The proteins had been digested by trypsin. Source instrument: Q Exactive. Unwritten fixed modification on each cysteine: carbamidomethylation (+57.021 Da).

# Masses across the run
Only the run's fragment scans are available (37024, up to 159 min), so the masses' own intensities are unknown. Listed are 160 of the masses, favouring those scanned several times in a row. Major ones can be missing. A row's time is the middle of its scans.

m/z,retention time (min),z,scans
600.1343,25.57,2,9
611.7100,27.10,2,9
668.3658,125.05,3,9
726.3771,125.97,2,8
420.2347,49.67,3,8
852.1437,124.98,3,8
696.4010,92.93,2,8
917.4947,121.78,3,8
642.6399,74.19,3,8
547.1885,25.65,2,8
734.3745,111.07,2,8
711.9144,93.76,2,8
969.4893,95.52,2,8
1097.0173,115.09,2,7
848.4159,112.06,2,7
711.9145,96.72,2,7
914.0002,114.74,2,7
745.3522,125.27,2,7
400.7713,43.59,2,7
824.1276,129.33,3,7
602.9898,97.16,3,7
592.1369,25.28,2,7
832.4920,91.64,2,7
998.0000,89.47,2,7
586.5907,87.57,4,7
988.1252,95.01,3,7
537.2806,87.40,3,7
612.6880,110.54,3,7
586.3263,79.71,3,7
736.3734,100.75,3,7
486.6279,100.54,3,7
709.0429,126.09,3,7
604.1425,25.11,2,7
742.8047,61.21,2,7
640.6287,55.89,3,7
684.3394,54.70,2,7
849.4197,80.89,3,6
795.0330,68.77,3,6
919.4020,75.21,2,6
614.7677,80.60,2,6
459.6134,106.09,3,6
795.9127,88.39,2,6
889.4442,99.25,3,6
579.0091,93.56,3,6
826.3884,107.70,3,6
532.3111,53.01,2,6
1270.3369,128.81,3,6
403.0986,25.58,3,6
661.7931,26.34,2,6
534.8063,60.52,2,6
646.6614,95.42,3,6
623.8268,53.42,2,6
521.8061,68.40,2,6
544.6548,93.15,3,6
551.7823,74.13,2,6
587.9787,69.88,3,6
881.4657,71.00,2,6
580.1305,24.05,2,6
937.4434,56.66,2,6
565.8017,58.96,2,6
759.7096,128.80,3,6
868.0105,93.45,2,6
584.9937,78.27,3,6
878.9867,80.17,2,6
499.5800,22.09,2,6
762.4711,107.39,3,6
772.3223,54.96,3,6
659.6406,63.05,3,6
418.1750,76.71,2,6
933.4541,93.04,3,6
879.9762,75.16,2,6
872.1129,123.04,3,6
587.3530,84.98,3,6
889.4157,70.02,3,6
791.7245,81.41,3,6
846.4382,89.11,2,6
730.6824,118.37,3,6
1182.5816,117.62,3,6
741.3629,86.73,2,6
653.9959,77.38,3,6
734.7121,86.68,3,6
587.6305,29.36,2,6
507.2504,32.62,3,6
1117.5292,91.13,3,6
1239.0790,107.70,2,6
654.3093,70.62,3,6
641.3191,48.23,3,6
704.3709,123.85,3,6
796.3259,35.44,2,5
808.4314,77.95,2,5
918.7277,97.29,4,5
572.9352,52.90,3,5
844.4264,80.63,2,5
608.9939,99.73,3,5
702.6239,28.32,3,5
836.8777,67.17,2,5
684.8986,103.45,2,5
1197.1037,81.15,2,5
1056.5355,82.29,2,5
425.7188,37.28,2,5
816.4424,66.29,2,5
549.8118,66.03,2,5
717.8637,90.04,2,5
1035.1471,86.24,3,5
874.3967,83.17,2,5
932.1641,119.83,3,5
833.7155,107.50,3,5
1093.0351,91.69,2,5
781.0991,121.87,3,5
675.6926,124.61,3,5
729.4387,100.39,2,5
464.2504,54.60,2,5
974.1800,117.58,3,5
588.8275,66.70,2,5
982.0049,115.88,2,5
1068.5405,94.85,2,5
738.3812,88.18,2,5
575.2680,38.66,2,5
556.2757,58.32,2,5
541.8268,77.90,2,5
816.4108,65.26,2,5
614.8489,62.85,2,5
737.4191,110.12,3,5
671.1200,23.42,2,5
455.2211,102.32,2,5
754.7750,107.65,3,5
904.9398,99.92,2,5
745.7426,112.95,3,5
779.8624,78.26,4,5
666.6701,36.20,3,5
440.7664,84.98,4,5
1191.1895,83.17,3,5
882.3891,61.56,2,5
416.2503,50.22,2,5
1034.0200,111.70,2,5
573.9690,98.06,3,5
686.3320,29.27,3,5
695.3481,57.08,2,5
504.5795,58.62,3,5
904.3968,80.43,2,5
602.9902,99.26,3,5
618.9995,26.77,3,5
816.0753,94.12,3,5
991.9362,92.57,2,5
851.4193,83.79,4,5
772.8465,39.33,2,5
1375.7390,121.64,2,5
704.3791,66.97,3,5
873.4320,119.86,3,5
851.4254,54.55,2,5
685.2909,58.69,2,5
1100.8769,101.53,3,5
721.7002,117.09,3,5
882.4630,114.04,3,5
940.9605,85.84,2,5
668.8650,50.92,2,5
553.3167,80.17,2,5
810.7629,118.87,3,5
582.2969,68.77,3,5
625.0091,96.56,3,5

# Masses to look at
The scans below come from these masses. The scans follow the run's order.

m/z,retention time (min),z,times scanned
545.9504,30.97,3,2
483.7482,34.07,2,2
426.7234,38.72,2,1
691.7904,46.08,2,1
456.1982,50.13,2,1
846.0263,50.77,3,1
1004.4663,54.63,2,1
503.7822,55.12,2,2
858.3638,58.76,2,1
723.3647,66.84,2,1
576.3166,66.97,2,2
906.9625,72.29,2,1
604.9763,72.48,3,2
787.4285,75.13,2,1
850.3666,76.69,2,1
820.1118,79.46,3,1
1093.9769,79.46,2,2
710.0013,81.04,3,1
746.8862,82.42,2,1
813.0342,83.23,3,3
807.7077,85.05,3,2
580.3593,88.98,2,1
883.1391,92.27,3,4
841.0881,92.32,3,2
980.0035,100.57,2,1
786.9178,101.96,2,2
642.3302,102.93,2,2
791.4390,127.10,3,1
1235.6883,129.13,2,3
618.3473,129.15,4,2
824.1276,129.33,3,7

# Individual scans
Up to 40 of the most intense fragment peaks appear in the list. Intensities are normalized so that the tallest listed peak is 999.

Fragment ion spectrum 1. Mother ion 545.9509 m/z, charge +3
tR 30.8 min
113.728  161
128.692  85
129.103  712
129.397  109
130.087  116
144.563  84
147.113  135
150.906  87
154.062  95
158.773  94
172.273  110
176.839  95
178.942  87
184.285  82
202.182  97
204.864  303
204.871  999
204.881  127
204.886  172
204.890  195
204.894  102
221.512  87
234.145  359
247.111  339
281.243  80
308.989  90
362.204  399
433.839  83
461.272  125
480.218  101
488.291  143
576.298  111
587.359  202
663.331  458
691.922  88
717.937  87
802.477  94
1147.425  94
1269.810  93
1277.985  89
Annotation:
* 129.10 = y1-18
* 663.33 = y7
* 362.20 = y4
* 234.15 = y2
* 587.36 = b5
* 488.29 = b4
* 147.11 = y1
* 461.27 = y5
* 130.09 = y1-17
* 576.30 = y6
Peptide matches:
- KIVM[+15.9949]VSNGQSDVGASK [near certain]

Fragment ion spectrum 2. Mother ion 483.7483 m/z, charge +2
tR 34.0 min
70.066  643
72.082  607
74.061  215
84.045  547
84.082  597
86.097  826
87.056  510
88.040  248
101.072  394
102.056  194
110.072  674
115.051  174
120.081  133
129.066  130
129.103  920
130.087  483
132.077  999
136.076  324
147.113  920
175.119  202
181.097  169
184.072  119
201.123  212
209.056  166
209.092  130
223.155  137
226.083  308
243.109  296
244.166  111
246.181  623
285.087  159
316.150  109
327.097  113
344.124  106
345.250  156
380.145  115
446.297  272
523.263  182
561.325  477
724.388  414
Annotation:
* 129.10 = y1-18
* 147.11 = y1
* 246.18 = y2
* 72.08 = immonium V
* 84.08 = immonium K-17
* 84.05 = immonium Q-17
* 87.06 = a1
* 130.09 = y1-17
* 561.33 = y5
* 724.39 = y6
* 101.07 = immonium Q
* 136.08 = immonium Y
* 226.08 = b2-17
* 243.11 = b2
* 446.30 = y4
* 88.04 = immonium D
* 74.06 = immonium T
* 345.25 = y3
* 380.15 = YDT internal
* 316.15 = DTV internal
Peptide matches:
- NQYDTVVK [near certain]

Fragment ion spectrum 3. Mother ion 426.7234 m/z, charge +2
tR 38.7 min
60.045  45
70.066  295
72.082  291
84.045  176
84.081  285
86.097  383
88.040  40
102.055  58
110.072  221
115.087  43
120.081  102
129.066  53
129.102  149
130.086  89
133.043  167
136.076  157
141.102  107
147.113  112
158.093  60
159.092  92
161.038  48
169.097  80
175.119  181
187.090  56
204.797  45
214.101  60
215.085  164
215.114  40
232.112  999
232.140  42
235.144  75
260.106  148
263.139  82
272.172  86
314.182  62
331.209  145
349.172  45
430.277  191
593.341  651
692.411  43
Annotation:
* 232.11 = a2
* 593.34 = y5
* 72.08 = immonium V
* 430.28 = y4
* 175.12 = y1
* 133.04 = a1
* 136.08 = immonium Y
* 260.11 = b2
* 331.21 = y3
* 263.14 = VY internal
* 235.14 = VY-28 internal
* 314.18 = y3-17
* 158.09 = y1-17
* 692.41 = y6
* 232.14 = y2
* 215.11 = y2-17
Peptide matches:
- CVYVVGR [near certain]

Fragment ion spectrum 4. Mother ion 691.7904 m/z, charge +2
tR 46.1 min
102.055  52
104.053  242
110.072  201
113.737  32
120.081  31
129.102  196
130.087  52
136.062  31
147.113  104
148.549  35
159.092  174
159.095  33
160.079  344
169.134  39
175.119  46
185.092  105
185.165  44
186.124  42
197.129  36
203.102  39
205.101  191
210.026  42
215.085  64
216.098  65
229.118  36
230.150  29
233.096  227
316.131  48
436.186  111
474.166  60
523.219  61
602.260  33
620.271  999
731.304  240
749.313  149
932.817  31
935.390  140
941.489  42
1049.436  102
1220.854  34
Annotation:
* 620.27 = y5
* 104.05 = immonium M
* 731.30 = y6-18
* 233.10 = b2
* 129.10 = y1-18
* 205.10 = a2
* 159.09 = immonium W
* 749.31 = y6
* 935.39 = y7
* 436.19 = y3
* 185.09 = PS internal
* 147.11 = y1
* 1049.44 = y8
* 216.10 = TN internal
* 215.09 = b2-18
* 523.22 = y4
* 474.17 = EPSC internal
* 102.06 = immonium E
* 130.09 = y1-17
* 316.13 = b3-18
* 203.10 = TT internal
* 602.26 = y5-18
Peptide matches:
- MTTNWEPSCEK [near certain]

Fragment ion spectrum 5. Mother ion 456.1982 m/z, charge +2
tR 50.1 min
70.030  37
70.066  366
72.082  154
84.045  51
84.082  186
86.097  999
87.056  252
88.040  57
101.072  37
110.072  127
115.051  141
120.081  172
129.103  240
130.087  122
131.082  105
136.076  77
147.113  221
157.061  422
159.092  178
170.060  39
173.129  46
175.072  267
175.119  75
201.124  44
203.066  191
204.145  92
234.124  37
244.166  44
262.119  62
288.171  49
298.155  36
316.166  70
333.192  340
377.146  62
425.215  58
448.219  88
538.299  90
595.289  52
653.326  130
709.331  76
Annotation:
* 333.19 = y2
* 175.07 = a2
* 87.06 = immonium N
* 129.10 = y1-18
* 147.11 = y1
* 203.07 = b2
* 84.08 = immonium K-17
* 159.09 = immonium W
* 120.08 = immonium F
* 130.09 = y1-17
* 448.22 = y3
* 709.33 = y5
* 316.17 = y2-17
* 377.15 = DNF internal
* 88.04 = immonium D
* 595.29 = y4
Peptide matches:
- SDNFDWK [near certain]

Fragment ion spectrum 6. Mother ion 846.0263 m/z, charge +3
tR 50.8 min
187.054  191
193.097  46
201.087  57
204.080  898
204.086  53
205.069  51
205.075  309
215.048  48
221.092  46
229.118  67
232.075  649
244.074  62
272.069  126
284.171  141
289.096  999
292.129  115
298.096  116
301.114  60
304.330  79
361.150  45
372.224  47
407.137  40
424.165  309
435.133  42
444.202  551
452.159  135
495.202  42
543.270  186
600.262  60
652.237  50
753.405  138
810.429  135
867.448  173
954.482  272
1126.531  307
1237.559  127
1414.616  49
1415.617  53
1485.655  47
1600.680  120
Annotation:
* 289.10 = b3
* 204.08 = a2
* 232.08 = b2
* 444.20 = y3
* 424.17 = a4
* 1126.53 = y11
* 954.48 = y9
* 543.27 = y4
* 867.45 = y8
* 284.17 = y2
* 753.41 = y6
* 452.16 = b4
* 810.43 = y7
* 1237.56 = y12-17
* 1600.68 = y15
* 298.10 = CH internal
* 292.13 = AGY internal
* 229.12 = ID internal
* 301.11 = EGN internal
* 201.09 = AE internal
* 1415.62 = y13 13C
* 652.24 = b6
* 1414.62 = y13
* 1485.66 = y14
* 193.10 = GY-28 internal
* 221.09 = GY internal
Peptide matches:
- CAGYAEGNIDACQGDSGGPLVCHK [near certain]

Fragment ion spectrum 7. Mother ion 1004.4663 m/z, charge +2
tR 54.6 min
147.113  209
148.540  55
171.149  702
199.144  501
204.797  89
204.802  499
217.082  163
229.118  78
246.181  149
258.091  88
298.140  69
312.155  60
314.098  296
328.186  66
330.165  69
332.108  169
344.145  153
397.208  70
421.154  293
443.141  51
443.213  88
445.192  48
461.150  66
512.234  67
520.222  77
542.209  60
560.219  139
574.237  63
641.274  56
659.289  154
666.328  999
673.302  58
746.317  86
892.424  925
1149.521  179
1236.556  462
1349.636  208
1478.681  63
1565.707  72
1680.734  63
Annotation:
* 666.33 = y5
* 892.42 = y7
* 171.15 = a2
* 199.14 = b2
* 1236.56 = y10
* 314.10 = EDS-18 internal
* 421.15 = PCY internal
* 147.11 = y1
* 1349.64 = y11
* 1149.52 = y9
* 332.11 = EDS internal
* 217.08 = SE internal
* 659.29 = b6
* 344.15 = VED internal
* 246.18 = y2
* 443.21 = b4
* 258.09 = PC internal
* 746.32 = PEPCYV internal
* 229.12 = VE internal
* 520.22 = PCYV internal
* 1565.71 = y13
* 330.17 = SEL internal
* 512.23 = b5-18
* 461.15 = EDSE internal
* 328.19 = b3
* 1478.68 = y12
* 1680.73 = y14
* 312.16 = SEL-18 internal
* 641.27 = b6-18
* 445.19 = DSEL internal
Peptide matches:
- VVEDSELSEQPEPCYVK [near certain]

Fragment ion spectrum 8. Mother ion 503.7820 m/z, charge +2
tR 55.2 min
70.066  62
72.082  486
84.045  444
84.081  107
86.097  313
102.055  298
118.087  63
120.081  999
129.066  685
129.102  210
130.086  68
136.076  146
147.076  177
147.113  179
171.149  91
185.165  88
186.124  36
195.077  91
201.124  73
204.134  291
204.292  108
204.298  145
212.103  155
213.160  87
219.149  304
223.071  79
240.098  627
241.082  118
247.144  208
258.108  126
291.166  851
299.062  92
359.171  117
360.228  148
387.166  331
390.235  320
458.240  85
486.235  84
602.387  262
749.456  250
Annotation:
* 120.08 = immonium F
* 291.17 = y3
* 240.10 = b2-18
* 72.08 = immonium V
* 84.05 = immonium E-18
* 387.17 = b3-18
* 390.24 = y4
* 86.10 = immonium L/I
* 219.15 = FV-28 internal
* 102.06 = a1
* 204.13 = y2
* 602.39 = y6
* 749.46 = y7
* 129.10 = y1-18
* 247.14 = FV internal
* 147.11 = y1
* 360.23 = FVL internal
* 258.11 = b2
* 241.08 = b2-17
* 84.08 = immonium K-17
* 185.17 = VL-28 internal
* 213.16 = VL internal
* 486.24 = b4-18
* 130.09 = y1-17
* 186.12 = y2-18
Peptide matches:
- EQFVLVSGK [near certain]

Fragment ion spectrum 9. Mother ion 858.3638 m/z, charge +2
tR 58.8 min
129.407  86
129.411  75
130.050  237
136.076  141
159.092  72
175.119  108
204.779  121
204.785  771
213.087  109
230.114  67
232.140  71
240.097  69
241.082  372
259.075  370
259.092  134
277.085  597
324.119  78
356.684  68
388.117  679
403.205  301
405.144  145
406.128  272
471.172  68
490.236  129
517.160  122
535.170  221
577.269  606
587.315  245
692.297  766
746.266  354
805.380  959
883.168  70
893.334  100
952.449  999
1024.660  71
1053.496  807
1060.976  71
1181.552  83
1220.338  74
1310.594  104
Annotation:
* 952.45 = y10
* 805.38 = y9
* 1053.50 = y11
* 692.30 = y8
* 388.12 = b3-18
* 577.27 = y7
* 277.09 = EM[+15.9949] internal
* 241.08 = b2-18
* 259.08 = EM[+15.9949]-18 internal
* 746.27 = b6-18
* 403.21 = y5
* 406.13 = b3
* 130.05 = b1
* 535.17 = b4
* 405.14 = M[+15.9949]EQ internal
* 259.09 = b2
* 490.24 = y6
* 517.16 = b4-18
* 175.12 = y1
* 1310.59 = y13
* 893.33 = b7-18
* 1181.55 = y12
* 232.14 = y2
* 471.17 = b4-64
* 230.11 = QT internal
Peptide matches:
- [+42.0106]-SEM[+15.9949]EQTFLDSSGGGGR [near certain]

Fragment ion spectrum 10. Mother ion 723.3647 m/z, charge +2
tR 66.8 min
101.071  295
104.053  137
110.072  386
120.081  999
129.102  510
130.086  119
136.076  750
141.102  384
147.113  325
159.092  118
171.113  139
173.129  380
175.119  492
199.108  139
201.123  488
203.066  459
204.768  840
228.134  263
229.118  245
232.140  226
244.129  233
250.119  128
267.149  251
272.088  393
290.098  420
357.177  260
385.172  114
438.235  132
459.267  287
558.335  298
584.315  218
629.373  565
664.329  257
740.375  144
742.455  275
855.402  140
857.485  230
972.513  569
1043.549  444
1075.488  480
Annotation:
* 972.51 = y9
* 629.37 = y6
* 175.12 = y1
* 203.07 = b2
* 1043.55 = y10
* 290.10 = b3
* 272.09 = b3-18
* 558.34 = y5
* 459.27 = y4
* 742.46 = y7
* 857.49 = y8
* 385.17 = b4-18
Peptide matches:
- SDSLADDIAVANVR [near certain]

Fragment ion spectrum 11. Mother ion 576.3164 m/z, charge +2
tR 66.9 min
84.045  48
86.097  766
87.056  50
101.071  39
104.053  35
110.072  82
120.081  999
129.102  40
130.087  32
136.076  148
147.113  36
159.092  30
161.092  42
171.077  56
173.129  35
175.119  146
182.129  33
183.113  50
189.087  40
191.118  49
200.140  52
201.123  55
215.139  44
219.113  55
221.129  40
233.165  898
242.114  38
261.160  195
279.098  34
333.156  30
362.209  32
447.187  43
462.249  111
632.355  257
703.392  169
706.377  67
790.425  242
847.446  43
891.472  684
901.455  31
Annotation:
* 120.08 = immonium F
* 233.17 = a2
* 86.10 = immonium L/I
* 891.47 = y9
* 632.36 = y6
* 790.43 = y8
* 261.16 = b2
* 703.39 = y7
* 175.12 = y1
* 462.25 = y4
* 171.08 = TS-18 internal
* 215.14 = IT internal
* 161.09 = TS-28 internal
* 189.09 = TS internal
* 104.05 = immonium M
* 362.21 = b3
Peptide matches:
- FITSAGLGMVR [near certain]

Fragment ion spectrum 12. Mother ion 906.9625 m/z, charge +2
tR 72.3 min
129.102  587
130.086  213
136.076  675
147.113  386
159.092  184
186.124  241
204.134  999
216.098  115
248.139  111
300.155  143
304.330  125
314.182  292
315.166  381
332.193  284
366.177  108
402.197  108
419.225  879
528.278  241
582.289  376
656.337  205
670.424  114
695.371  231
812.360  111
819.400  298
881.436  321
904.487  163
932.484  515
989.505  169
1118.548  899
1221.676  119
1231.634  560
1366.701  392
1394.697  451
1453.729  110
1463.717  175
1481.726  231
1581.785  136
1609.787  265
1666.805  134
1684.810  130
Annotation:
* 204.13 = y2
* 1118.55 = b9
* 419.23 = y4
* 136.08 = immonium Y
* 129.10 = y1-18
* 1231.63 = b10
* 932.48 = b7
* 1394.70 = b11
* 1366.70 = a11
* 147.11 = y1
* 315.17 = y3-17
* 582.29 = y5
* 881.44 = y8
* 819.40 = b6
* 314.18 = y3-18
* 332.19 = y3
* 1609.79 = b13
* 186.12 = y2-18
* 528.28 = b4
* 1481.73 = b12
* 695.37 = y6
* 130.09 = y1-17
* 656.34 = b5
* 1463.72 = b12-18
* 989.51 = b8
* 904.49 = a7
* 300.16 = IGE internal
* 1581.79 = a13
* 1666.81 = b14
* 216.10 = SQ internal
* 1453.73 = a12
* 402.20 = y4-17
Peptide matches:
- RELEQYIGELYSQGK [near certain]

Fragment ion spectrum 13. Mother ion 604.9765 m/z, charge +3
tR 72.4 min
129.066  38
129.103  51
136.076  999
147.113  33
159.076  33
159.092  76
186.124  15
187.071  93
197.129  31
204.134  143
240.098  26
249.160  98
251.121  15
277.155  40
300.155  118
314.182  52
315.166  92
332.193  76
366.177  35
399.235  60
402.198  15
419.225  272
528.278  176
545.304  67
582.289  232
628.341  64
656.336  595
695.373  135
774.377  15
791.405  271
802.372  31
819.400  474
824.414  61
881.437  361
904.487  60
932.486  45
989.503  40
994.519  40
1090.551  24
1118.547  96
Same neutral mass as scan 12, in a different charge state and at about the same time. Shared peaks include that scan's b9, y1, y2, y3, y4, y5, y6 and y8.
Annotation:
* 136.08 = immonium Y
* 656.34 = b5
* 819.40 = b6
* 881.44 = y8
* 419.23 = y4
* 791.41 = a6
* 582.29 = y5
* 528.28 = b4
* 204.13 = y2
* 695.37 = y6
* 300.16 = IGE internal
* 249.16 = YI-28 internal
* 1118.55 = b9
* 187.07 = GE internal
* 315.17 = y3-17
* 332.19 = y3
* 628.34 = a5
* 824.41 = y7
* 904.49 = a7
* 399.24 = b3
* 314.18 = y3-18
* 129.10 = y1-18
* 932.49 = b7
* 994.52 = y9
* 277.16 = YI internal
* 989.50 = b8
* 147.11 = y1
* 159.08 = GE-28 internal
* 802.37 = b6-17
* 1090.55 = a9
* 402.20 = y4-17
* 186.12 = y2-18
Peptide matches:
- RELEQYIGELYSQGK [near certain]

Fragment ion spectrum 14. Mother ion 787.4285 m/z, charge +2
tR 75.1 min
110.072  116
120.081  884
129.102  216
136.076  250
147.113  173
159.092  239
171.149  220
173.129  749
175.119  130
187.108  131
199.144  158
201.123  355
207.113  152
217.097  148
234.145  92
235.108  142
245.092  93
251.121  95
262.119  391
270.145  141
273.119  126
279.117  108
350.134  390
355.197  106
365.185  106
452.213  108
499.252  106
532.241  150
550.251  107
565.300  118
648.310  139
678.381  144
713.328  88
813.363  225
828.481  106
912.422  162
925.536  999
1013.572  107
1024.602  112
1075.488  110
Annotation:
* 925.54 = y8
* 120.08 = immonium F
* 173.13 = a2
* 350.13 = SFD internal
* 201.12 = b2
* 129.10 = y1-18
* 147.11 = y1
* 207.11 = SF-28 internal
* 532.24 = b5-18
* 217.10 = SF-18 internal
* 678.38 = PPQEIL internal
* 235.11 = SF internal
* 270.15 = b3-18
* 187.11 = VS internal
* 565.30 = PPQEI internal
* 1024.60 = y9
* 452.21 = PPQE internal
* 550.25 = b5
* 828.48 = y7
Peptide matches:
- TVSFDVPPQEILTK [very likely]

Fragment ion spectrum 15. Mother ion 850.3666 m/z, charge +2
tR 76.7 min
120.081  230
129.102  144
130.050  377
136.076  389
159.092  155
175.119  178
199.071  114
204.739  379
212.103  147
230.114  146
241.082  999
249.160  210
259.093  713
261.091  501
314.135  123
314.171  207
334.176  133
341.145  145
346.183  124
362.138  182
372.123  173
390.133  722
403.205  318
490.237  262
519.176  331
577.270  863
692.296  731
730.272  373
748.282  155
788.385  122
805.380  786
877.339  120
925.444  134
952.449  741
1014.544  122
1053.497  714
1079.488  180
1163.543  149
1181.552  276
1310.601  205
Relative to scan 9, this peptide measures about 15.99 Da lighter. The peaks in common include that scan's y6, y7, y8, y9, y10, y11, y12 and y13. Moved by the same mass: that scan's b3 to 390.13, b4 to 519.18.
Annotation:
* 241.08 = b2-18
* 577.27 = y7
* 805.38 = y9
* 952.45 = y10
* 692.30 = y8
* 390.13 = b3
* 1053.50 = y11
* 259.09 = b2
* 261.09 = EM internal
* 130.05 = b1
* 730.27 = b6-18
* 519.18 = b4
* 403.21 = y5
* 1181.55 = y12
* 490.24 = y6
* 120.08 = immonium F
* 1310.60 = y13
* 362.14 = a3
* 175.12 = y1
* 372.12 = b3-18
* 748.28 = b6
* 1163.54 = y12-18
* 212.10 = QT-18 internal
* 230.11 = QT internal
* 346.18 = y4
* 877.34 = b7-18
Peptide matches:
- [+42.0106]-SEMEQTFLDSSGGGGR [near certain]

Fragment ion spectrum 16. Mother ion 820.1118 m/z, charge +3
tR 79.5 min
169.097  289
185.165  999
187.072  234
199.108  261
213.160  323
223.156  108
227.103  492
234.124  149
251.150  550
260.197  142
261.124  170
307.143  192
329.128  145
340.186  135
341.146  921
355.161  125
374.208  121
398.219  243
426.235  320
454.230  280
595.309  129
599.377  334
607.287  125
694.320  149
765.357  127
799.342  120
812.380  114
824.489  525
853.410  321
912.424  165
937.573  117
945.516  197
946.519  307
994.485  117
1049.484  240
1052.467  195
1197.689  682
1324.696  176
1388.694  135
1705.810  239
Annotation:
* 185.17 = a2
* 1197.69 = y10
* 824.49 = y7
* 599.38 = y5
* 213.16 = b2
* 329.13 = PAC internal
* 260.20 = y2
* 340.19 = PEL internal
* 355.16 = QPE internal
* 374.21 = PYL internal
* 937.57 = y8
Peptide matches:
- IVPACNQVELHPYLPQPELLK [very likely]

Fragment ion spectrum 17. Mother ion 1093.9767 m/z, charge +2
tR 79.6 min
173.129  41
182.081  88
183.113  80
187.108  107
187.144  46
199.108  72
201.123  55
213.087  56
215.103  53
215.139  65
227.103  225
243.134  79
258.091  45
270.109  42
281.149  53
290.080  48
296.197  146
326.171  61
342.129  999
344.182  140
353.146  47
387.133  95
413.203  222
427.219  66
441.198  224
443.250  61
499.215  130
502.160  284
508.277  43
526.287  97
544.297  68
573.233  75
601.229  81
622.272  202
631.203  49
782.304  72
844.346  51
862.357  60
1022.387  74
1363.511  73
Annotation:
* 342.13 = PED internal
* 502.16 = CPED internal
* 441.20 = PEDV internal
* 622.27 = y5
* 296.20 = b3-18
* 344.18 = TLE internal
* 499.22 = PDGTQ internal
* 526.29 = b5-18
* 387.13 = ECP internal
* 182.08 = y1
* 183.11 = b2-18
* 782.30 = y6
* 544.30 = b5
* 443.25 = b4
* 326.17 = TLE-18 internal
* 201.12 = b2
* 281.15 = y2
* 270.11 = PDG internal
* 173.13 = a2
Peptide matches:
- VTLETPDGTQSFECPEDVY [very likely]

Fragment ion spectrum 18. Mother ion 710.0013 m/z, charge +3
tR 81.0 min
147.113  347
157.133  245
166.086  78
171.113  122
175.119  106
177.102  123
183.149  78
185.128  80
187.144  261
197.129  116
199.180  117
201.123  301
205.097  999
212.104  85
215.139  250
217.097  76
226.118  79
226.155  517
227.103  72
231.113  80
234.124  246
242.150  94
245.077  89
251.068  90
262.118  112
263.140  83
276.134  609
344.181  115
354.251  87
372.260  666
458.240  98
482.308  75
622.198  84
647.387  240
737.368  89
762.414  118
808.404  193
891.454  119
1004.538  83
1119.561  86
Annotation:
* 205.10 = b2
* 372.26 = y3
* 276.13 = b3
* 226.16 = PK internal
* 147.11 = y1
* 234.12 = NF-28 internal
* 157.13 = AL-28 internal
* 647.39 = y5
* 177.10 = a2
* 891.45 = y7
* 762.41 = y6
* 262.12 = NF internal
* 242.15 = y4-17^2
* 245.08 = DE internal
* 354.25 = y3-18
* 1119.56 = y9
* 1004.54 = y8
* 185.13 = AL internal
* 226.12 = QP internal
* 482.31 = y4-18
Peptide matches:
- FGALNFDDEDLEDFQPKK [near certain]

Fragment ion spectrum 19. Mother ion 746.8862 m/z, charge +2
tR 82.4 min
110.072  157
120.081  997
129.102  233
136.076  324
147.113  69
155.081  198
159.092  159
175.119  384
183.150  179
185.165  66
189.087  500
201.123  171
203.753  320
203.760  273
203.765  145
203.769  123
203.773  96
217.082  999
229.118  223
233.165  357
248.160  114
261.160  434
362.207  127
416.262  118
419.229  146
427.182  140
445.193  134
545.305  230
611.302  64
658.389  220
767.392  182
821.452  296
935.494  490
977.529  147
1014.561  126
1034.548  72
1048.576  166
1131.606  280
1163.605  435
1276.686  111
Annotation:
* 217.08 = b2
* 189.09 = a2
* 935.49 = y7
* 1163.61 = y9
* 175.12 = y1
* 136.08 = immonium Y
* 821.45 = y6
* 545.31 = y4
* 229.12 = ID internal
* 658.39 = y5
* 201.12 = ID-28 internal
* 1048.58 = y8
* 427.18 = b4-18
* 445.19 = b4
* 416.26 = y3
* 1276.69 = y10
Peptide matches:
- SEIDLNYLEQIR [near certain]

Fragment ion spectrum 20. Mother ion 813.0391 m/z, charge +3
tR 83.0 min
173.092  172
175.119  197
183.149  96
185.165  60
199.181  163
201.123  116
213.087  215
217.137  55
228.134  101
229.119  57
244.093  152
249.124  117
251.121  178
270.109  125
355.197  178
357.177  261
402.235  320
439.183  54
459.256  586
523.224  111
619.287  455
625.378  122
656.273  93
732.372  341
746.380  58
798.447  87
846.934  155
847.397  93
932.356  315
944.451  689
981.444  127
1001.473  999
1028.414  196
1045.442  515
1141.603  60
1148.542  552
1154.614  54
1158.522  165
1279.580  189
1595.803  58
Annotation:
* 1001.47 = y10
* 944.45 = y9
* 459.26 = y5
* 1148.54 = y11
* 1045.44 = b9
* 619.29 = y6
* 732.37 = y7
* 402.24 = y4
* 932.36 = b8
* 213.09 = PD internal
* 1028.41 = b9-17
* 1279.58 = y12
* 1158.52 = b10
* 981.44 = b9-64
* 270.11 = GPD internal
* 201.12 = DI-28 internal
* 523.22 = b9^2
* 847.40 = y8
* 229.12 = DI internal
Peptide matches:
- QM[+15.9949]HGDSPYLIMFGPDICGPGTK [near certain]

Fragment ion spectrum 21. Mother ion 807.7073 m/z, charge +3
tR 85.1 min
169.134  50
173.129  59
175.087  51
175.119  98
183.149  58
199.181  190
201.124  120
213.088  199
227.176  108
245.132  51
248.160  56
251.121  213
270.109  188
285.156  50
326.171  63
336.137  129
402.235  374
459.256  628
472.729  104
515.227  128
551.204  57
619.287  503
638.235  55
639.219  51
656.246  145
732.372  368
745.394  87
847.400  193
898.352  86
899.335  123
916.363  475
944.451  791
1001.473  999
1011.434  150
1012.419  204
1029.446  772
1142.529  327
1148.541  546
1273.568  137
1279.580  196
Against scan 20, the neutral mass is about 16.00 Da lighter. Shared peaks include scan 20's y5, y6, y7, y8, y9, y10, y11 and y12. Shifted by that mass, divided by the ion's charge: scan 20's b8 to 916.36, b9 to 1029.45, b9^2 to 515.23, b10 to 1142.53.
Annotation:
* 1001.47 = y10
* 944.45 = y9
* 1029.45 = b9
* 459.26 = y5
* 1148.54 = y11
* 619.29 = y6
* 916.36 = b8
* 402.24 = y4
* 732.37 = y7
* 1142.53 = b10
* 1012.42 = b9-17
* 213.09 = PD internal
* 1279.58 = y12
* 847.40 = y8
* 199.18 = LI-28 internal
* 270.11 = GPD internal
* 1011.43 = b9-18
* 656.25 = b6
* 1273.57 = b11
* 336.14 = MFG internal
* 515.23 = b9^2
* 899.34 = b8-17
* 227.18 = LI internal
* 472.73 = y9^2
* 898.35 = b8-18
* 326.17 = PDI internal
* 551.20 = b5-18
* 248.16 = y2
* 638.24 = b6-18
* 245.13 = IM internal
* 639.22 = b6-17
Peptide matches:
- QMHGDSPYLIMFGPDICGPGTK [near certain]

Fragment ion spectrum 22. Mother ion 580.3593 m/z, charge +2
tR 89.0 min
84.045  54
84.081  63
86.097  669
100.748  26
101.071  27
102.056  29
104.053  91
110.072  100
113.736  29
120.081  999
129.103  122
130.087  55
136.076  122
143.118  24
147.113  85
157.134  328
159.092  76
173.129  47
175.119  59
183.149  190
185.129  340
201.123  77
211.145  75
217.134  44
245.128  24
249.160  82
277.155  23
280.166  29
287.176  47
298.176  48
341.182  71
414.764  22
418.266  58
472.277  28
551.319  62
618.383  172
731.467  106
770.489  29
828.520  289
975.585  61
Annotation:
* 120.08 = immonium F
* 86.10 = immonium L/I
* 185.13 = b2
* 157.13 = a2
* 828.52 = y8
* 183.15 = PI-28 internal
* 618.38 = y6
* 129.10 = y1-18
* 731.47 = y7
* 147.11 = y1
* 201.12 = IS internal
* 211.15 = PI internal
* 84.08 = immonium K-17
* 975.59 = y9
* 418.27 = y4
* 130.09 = y1-17
* 298.18 = PIS internal
* 173.13 = IS-28 internal
* 217.13 = FP-28 internal
* 280.17 = PIS-18 internal
* 245.13 = FP internal
* 414.76 = y8^2
Peptide matches:
- ALFPISISAIK [near certain]

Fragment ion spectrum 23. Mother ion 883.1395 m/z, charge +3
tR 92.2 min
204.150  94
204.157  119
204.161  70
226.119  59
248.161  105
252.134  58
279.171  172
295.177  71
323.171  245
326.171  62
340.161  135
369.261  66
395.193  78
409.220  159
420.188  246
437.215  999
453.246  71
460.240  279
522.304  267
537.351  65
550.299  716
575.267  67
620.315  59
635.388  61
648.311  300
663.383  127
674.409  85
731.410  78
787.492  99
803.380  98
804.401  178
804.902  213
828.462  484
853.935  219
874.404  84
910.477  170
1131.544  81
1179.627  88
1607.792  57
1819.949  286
Annotation:
* 437.22 = PPGAN internal
* 550.30 = PPGANL internal
* 828.46 = y8
* 1819.95 = b18
* 323.17 = PPGA internal
* 853.94 = b17^2
* 804.90 = b16^2 13C
* 804.40 = b16^2
* 279.17 = y2
* 910.48 = b18^2
* 340.16 = PGAN internal
* 787.49 = b7
* 1179.63 = b11
* 674.41 = b6
* 731.41 = y7
* 453.25 = PGANL internal
* 369.26 = b3
* 537.35 = b5
* 226.12 = PGA internal
* 252.13 = PPG internal
* 1607.79 = b16
Peptide matches:
- LRVPAHLGYGDQGAGDVIPPGANLLF [very likely]

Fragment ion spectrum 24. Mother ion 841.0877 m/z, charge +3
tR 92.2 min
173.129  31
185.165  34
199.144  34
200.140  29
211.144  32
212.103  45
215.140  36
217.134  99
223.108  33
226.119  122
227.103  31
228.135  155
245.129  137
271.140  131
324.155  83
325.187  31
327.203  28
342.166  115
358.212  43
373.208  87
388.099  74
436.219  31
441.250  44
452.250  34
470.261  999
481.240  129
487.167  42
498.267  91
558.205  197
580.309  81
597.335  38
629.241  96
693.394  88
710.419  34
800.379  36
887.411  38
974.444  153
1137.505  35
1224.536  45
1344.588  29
Annotation:
* 470.26 = y4
* 228.14 = VQ internal
* 974.44 = y9
* 245.13 = PF internal
* 271.14 = b3
* 481.24 = b5-17
* 217.13 = PF-28 internal
* 498.27 = b5
* 693.39 = b7-17
* 373.21 = y3
* 324.16 = PPE internal
* 580.31 = b6-17
* 1224.54 = y11
* 358.21 = LPF internal
* 597.34 = b6
* 887.41 = y8
* 800.38 = y7
* 215.14 = LT internal
* 1137.51 = y10
* 199.14 = VV internal
* 452.25 = y4-18
* 710.42 = b7
* 211.14 = LP internal
* 227.10 = PE internal
* 200.14 = VQ-28 internal
* 327.20 = VQV internal
Peptide matches:
- GNVQVVLPFLTESYSSSQDPPEK [near certain]

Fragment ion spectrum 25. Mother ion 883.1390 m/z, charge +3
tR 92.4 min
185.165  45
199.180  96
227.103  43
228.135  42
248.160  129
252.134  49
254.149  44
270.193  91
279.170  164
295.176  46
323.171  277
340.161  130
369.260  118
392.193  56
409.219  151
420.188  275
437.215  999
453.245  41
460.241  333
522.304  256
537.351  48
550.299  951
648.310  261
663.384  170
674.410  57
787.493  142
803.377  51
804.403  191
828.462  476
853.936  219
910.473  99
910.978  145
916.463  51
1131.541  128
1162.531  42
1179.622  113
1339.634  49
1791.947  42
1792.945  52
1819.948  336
Same precursor as scan 23 and at about the same time. The peaks in common include scan 23's b7, b11, b16^2, b17^2, b18, b18^2, y2 and y8.
Annotation:
* 437.22 = PPGAN internal
* 550.30 = PPGANL internal
* 828.46 = y8
* 1819.95 = b18
* 323.17 = PPGA internal
* 853.94 = b17^2
* 804.40 = b16^2
* 279.17 = y2
* 910.98 = b18^2 13C
* 787.49 = b7
* 340.16 = PGAN internal
* 369.26 = b3
* 1179.62 = b11
* 910.47 = b18^2
* 270.19 = b2
* 674.41 = b6
* 1792.95 = a18 13C
* 252.13 = PPG internal
* 537.35 = b5
* 1791.95 = a18
* 453.25 = PGANL internal
Peptide matches:
- LRVPAHLGYGDQGAGDVIPPGANLLF [very likely]

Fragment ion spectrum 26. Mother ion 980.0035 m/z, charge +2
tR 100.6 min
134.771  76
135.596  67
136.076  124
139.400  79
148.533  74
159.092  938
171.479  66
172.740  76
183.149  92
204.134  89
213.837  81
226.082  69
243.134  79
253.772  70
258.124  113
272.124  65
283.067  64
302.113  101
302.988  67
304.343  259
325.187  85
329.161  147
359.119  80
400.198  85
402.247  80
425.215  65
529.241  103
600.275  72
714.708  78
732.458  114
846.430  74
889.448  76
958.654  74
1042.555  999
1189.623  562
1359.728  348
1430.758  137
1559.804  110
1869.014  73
Annotation:
* 1042.56 = y9
* 159.09 = immonium W
* 1189.62 = y10
* 1359.73 = y12
* 329.16 = b3
* 1430.76 = y13
* 258.12 = AW internal
* 1559.80 = y14
* 529.24 = b5
* 400.20 = b4
* 402.25 = y3
* 243.13 = EL internal
* 846.43 = y7
* 600.28 = b6
* 272.12 = AEA internal
Peptide matches:
- AAWAEAGLFPVSELDNLR [very likely]

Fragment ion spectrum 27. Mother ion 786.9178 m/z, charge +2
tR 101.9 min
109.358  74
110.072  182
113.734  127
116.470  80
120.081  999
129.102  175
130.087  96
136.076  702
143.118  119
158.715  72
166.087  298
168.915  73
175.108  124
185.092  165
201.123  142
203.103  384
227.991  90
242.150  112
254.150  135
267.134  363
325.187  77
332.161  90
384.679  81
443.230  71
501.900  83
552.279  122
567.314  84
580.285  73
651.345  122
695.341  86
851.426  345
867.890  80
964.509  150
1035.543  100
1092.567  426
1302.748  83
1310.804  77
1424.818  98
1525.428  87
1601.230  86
Annotation:
* 120.08 = immonium F
* 1092.57 = b11
* 203.10 = TT internal
* 267.13 = y2
* 851.43 = b8
* 166.09 = y1
* 110.07 = immonium H
* 185.09 = TT-18 internal
* 964.51 = b9
* 201.12 = b2
* 175.11 = TT-28 internal
* 651.35 = b6
* 552.28 = b5
* 242.15 = IAG internal
* 1035.54 = b10
Peptide matches:
- SIVHDVAEIAGLTTF [near certain]

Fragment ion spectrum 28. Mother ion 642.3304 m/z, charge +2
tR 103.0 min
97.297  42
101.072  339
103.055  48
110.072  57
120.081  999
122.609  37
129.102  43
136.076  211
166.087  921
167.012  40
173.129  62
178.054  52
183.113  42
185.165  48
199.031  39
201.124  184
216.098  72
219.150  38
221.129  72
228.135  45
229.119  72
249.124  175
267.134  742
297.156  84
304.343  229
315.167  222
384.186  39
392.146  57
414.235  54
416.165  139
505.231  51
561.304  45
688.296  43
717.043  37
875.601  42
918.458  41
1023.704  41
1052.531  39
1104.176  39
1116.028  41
Annotation:
* 120.08 = immonium F
* 166.09 = y1
* 267.13 = y2
* 101.07 = immonium Q
* 315.17 = b3
* 201.12 = VT internal
* 249.12 = y2-18
* 297.16 = b3-18
* 229.12 = DL internal
* 216.10 = SQ internal
* 173.13 = VT-28 internal
* 392.15 = FED internal
* 414.24 = b4
* 505.23 = FEDL internal
* 561.30 = b5
* 228.14 = QV internal
* 183.11 = VT-18 internal
* 918.46 = b8
Peptide matches:
- VSQVFEDLVTF [near certain]

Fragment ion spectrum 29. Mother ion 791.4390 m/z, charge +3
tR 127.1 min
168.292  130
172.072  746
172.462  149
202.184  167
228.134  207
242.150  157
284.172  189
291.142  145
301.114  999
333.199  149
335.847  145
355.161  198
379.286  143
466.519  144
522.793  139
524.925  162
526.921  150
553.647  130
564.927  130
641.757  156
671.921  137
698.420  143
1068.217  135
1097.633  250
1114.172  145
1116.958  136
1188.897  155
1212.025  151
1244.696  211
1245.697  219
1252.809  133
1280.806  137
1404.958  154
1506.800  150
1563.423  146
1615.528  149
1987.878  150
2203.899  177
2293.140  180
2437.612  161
Annotation:
* 301.11 = b3
* 172.07 = b2
* 1097.63 = y10
* 1245.70 = y11 13C
* 1244.70 = y11
* 284.17 = y2
* 242.15 = LGA internal
* 698.42 = y6
Peptide matches:
- NGEVLLGALNFFTANLTTLVHK [very likely]

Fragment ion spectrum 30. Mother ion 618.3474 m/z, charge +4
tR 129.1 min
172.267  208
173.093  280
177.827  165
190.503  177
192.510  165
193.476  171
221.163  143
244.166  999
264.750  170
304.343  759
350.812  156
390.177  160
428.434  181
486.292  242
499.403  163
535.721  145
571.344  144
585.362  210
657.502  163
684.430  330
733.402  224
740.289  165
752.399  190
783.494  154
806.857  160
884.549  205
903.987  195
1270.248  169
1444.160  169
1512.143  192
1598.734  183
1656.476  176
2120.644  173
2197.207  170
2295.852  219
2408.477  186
Annotation:
* 244.17 = y2
* 684.43 = y6
* 173.09 = b2
* 486.29 = y4
* 585.36 = y5
* 884.55 = y8
* 783.49 = y7
Peptide matches:
- TAITDAAGVASLLTTAETVVVEIPK [very likely]

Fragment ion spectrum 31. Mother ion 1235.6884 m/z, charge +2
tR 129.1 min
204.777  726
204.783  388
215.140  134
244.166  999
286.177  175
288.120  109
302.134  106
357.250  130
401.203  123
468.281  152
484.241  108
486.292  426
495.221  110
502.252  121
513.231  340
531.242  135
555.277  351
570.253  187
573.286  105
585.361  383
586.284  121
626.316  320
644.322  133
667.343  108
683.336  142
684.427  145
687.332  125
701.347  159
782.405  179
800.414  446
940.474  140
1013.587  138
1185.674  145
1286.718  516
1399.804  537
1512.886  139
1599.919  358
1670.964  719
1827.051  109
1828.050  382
The same neutral mass as scan 30, at another charge and at about the same time. The peaks in common include scan 30's y2, y4, y5 and y6.
Annotation:
* 244.17 = y2
* 1670.96 = y16
* 1399.80 = y13
* 1286.72 = y12
* 800.41 = b9
* 486.29 = y4
* 585.36 = y5
* 1599.92 = y15
* 555.28 = b6-18
* 626.32 = b7-18
* 782.41 = b9-18
* 286.18 = b3
* 701.35 = b8
* 468.28 = y4-18
* 1185.67 = y11
* 684.43 = y6
* 683.34 = b8-18
* 940.47 = b11-18
* 1512.89 = y14
* 1013.59 = y9
* 215.14 = IT internal
* 644.32 = b7
* 357.25 = y3
* 401.20 = AITD internal
* 502.25 = b5
* 1827.05 = y18
* 288.12 = TDA internal
* 484.24 = b5-18
* 302.13 = TAE internal
* 573.29 = b6
Peptide matches:
- TAITDAAGVASLLTTAETVVVEIPK [near certain]

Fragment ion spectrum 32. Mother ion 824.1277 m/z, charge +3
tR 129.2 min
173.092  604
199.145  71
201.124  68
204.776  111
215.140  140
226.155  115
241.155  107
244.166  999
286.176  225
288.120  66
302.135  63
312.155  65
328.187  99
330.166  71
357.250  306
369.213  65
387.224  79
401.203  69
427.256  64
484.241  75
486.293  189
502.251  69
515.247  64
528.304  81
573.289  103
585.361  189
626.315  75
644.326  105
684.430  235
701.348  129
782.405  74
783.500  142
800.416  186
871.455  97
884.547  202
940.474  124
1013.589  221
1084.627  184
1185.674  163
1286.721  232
Same neutral mass as scan 30, in a different charge state and at about the same time. The peaks in common include scan 30's b2, y2, y4, y5, y6, y7 and y8.
Annotation:
* 244.17 = y2
* 173.09 = b2
* 357.25 = y3
* 684.43 = y6
* 1286.72 = y12
* 286.18 = b3
* 1013.59 = y9
* 884.55 = y8
* 585.36 = y5
* 486.29 = y4
* 800.42 = b9
* 1084.63 = y10
* 1185.67 = y11
* 783.50 = y7
* 215.14 = IT internal
* 701.35 = b8
* 940.47 = b11-18
* 226.16 = y2-18
* 644.33 = b7
* 573.29 = b6
* 328.19 = VVE internal
* 871.46 = b10
* 387.22 = b4
* 484.24 = b5-18
* 626.32 = b7-18
* 782.41 = b9-18
* 330.17 = ITD internal
* 199.15 = VV internal
* 401.20 = AITD internal
* 502.25 = b5
* 201.12 = SL internal
* 288.12 = TDA internal
* 312.16 = ITD-18 internal
* 369.21 = b4-18
* 427.26 = VVVE internal
* 302.14 = TAE internal
Peptide matches:
- TAITDAAGVASLLTTAETVVVEIPK [near certain]

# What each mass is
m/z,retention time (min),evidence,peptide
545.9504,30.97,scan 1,KIVM[+15.9949]VSNGQSDVGASK
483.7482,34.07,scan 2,NQYDTVVK
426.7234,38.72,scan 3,CVYVVGR
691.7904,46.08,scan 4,MTTNWEPSCEK
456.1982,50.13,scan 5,SDNFDWK
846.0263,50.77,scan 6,CAGYAEGNIDACQGDSGGPLVCHK
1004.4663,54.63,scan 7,VVEDSELSEQPEPCYVK
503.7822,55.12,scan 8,EQFVLVSGK
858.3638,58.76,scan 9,[+42.0106]-SEM[+15.9949]EQTFLDSSGGGGR
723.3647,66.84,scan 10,SDSLADDIAVANVR
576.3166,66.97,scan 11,FITSAGLGMVR
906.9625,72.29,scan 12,RELEQYIGELYSQGK
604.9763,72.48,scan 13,RELEQYIGELYSQGK
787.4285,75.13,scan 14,TVSFDVPPQEILTK
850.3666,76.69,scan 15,[+42.0106]-SEMEQTFLDSSGGGGR
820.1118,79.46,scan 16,IVPACNQVELHPYLPQPELLK
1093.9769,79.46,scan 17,VTLETPDGTQSFECPEDVY
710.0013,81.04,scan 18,FGALNFDDEDLEDFQPKK
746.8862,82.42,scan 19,SEIDLNYLEQIR
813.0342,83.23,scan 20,QM[+15.9949]HGDSPYLIMFGPDICGPGTK
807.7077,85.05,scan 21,QMHGDSPYLIMFGPDICGPGTK
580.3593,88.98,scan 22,ALFPISISAIK
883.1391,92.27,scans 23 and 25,LRVPAHLGYGDQGAGDVIPPGANLLF
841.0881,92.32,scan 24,GNVQVVLPFLTESYSSSQDPPEK
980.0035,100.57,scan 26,AAWAEAGLFPVSELDNLR
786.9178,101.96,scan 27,SIVHDVAEIAGLTTF
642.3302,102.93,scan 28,VSQVFEDLVTF
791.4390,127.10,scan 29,NGEVLLGALNFFTANLTTLVHK
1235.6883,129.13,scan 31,TAITDAAGVASLLTTAETVVVEIPK
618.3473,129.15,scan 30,TAITDAAGVASLLTTAETVVVEIPK
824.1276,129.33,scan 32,TAITDAAGVASLLTTAETVVVEIPK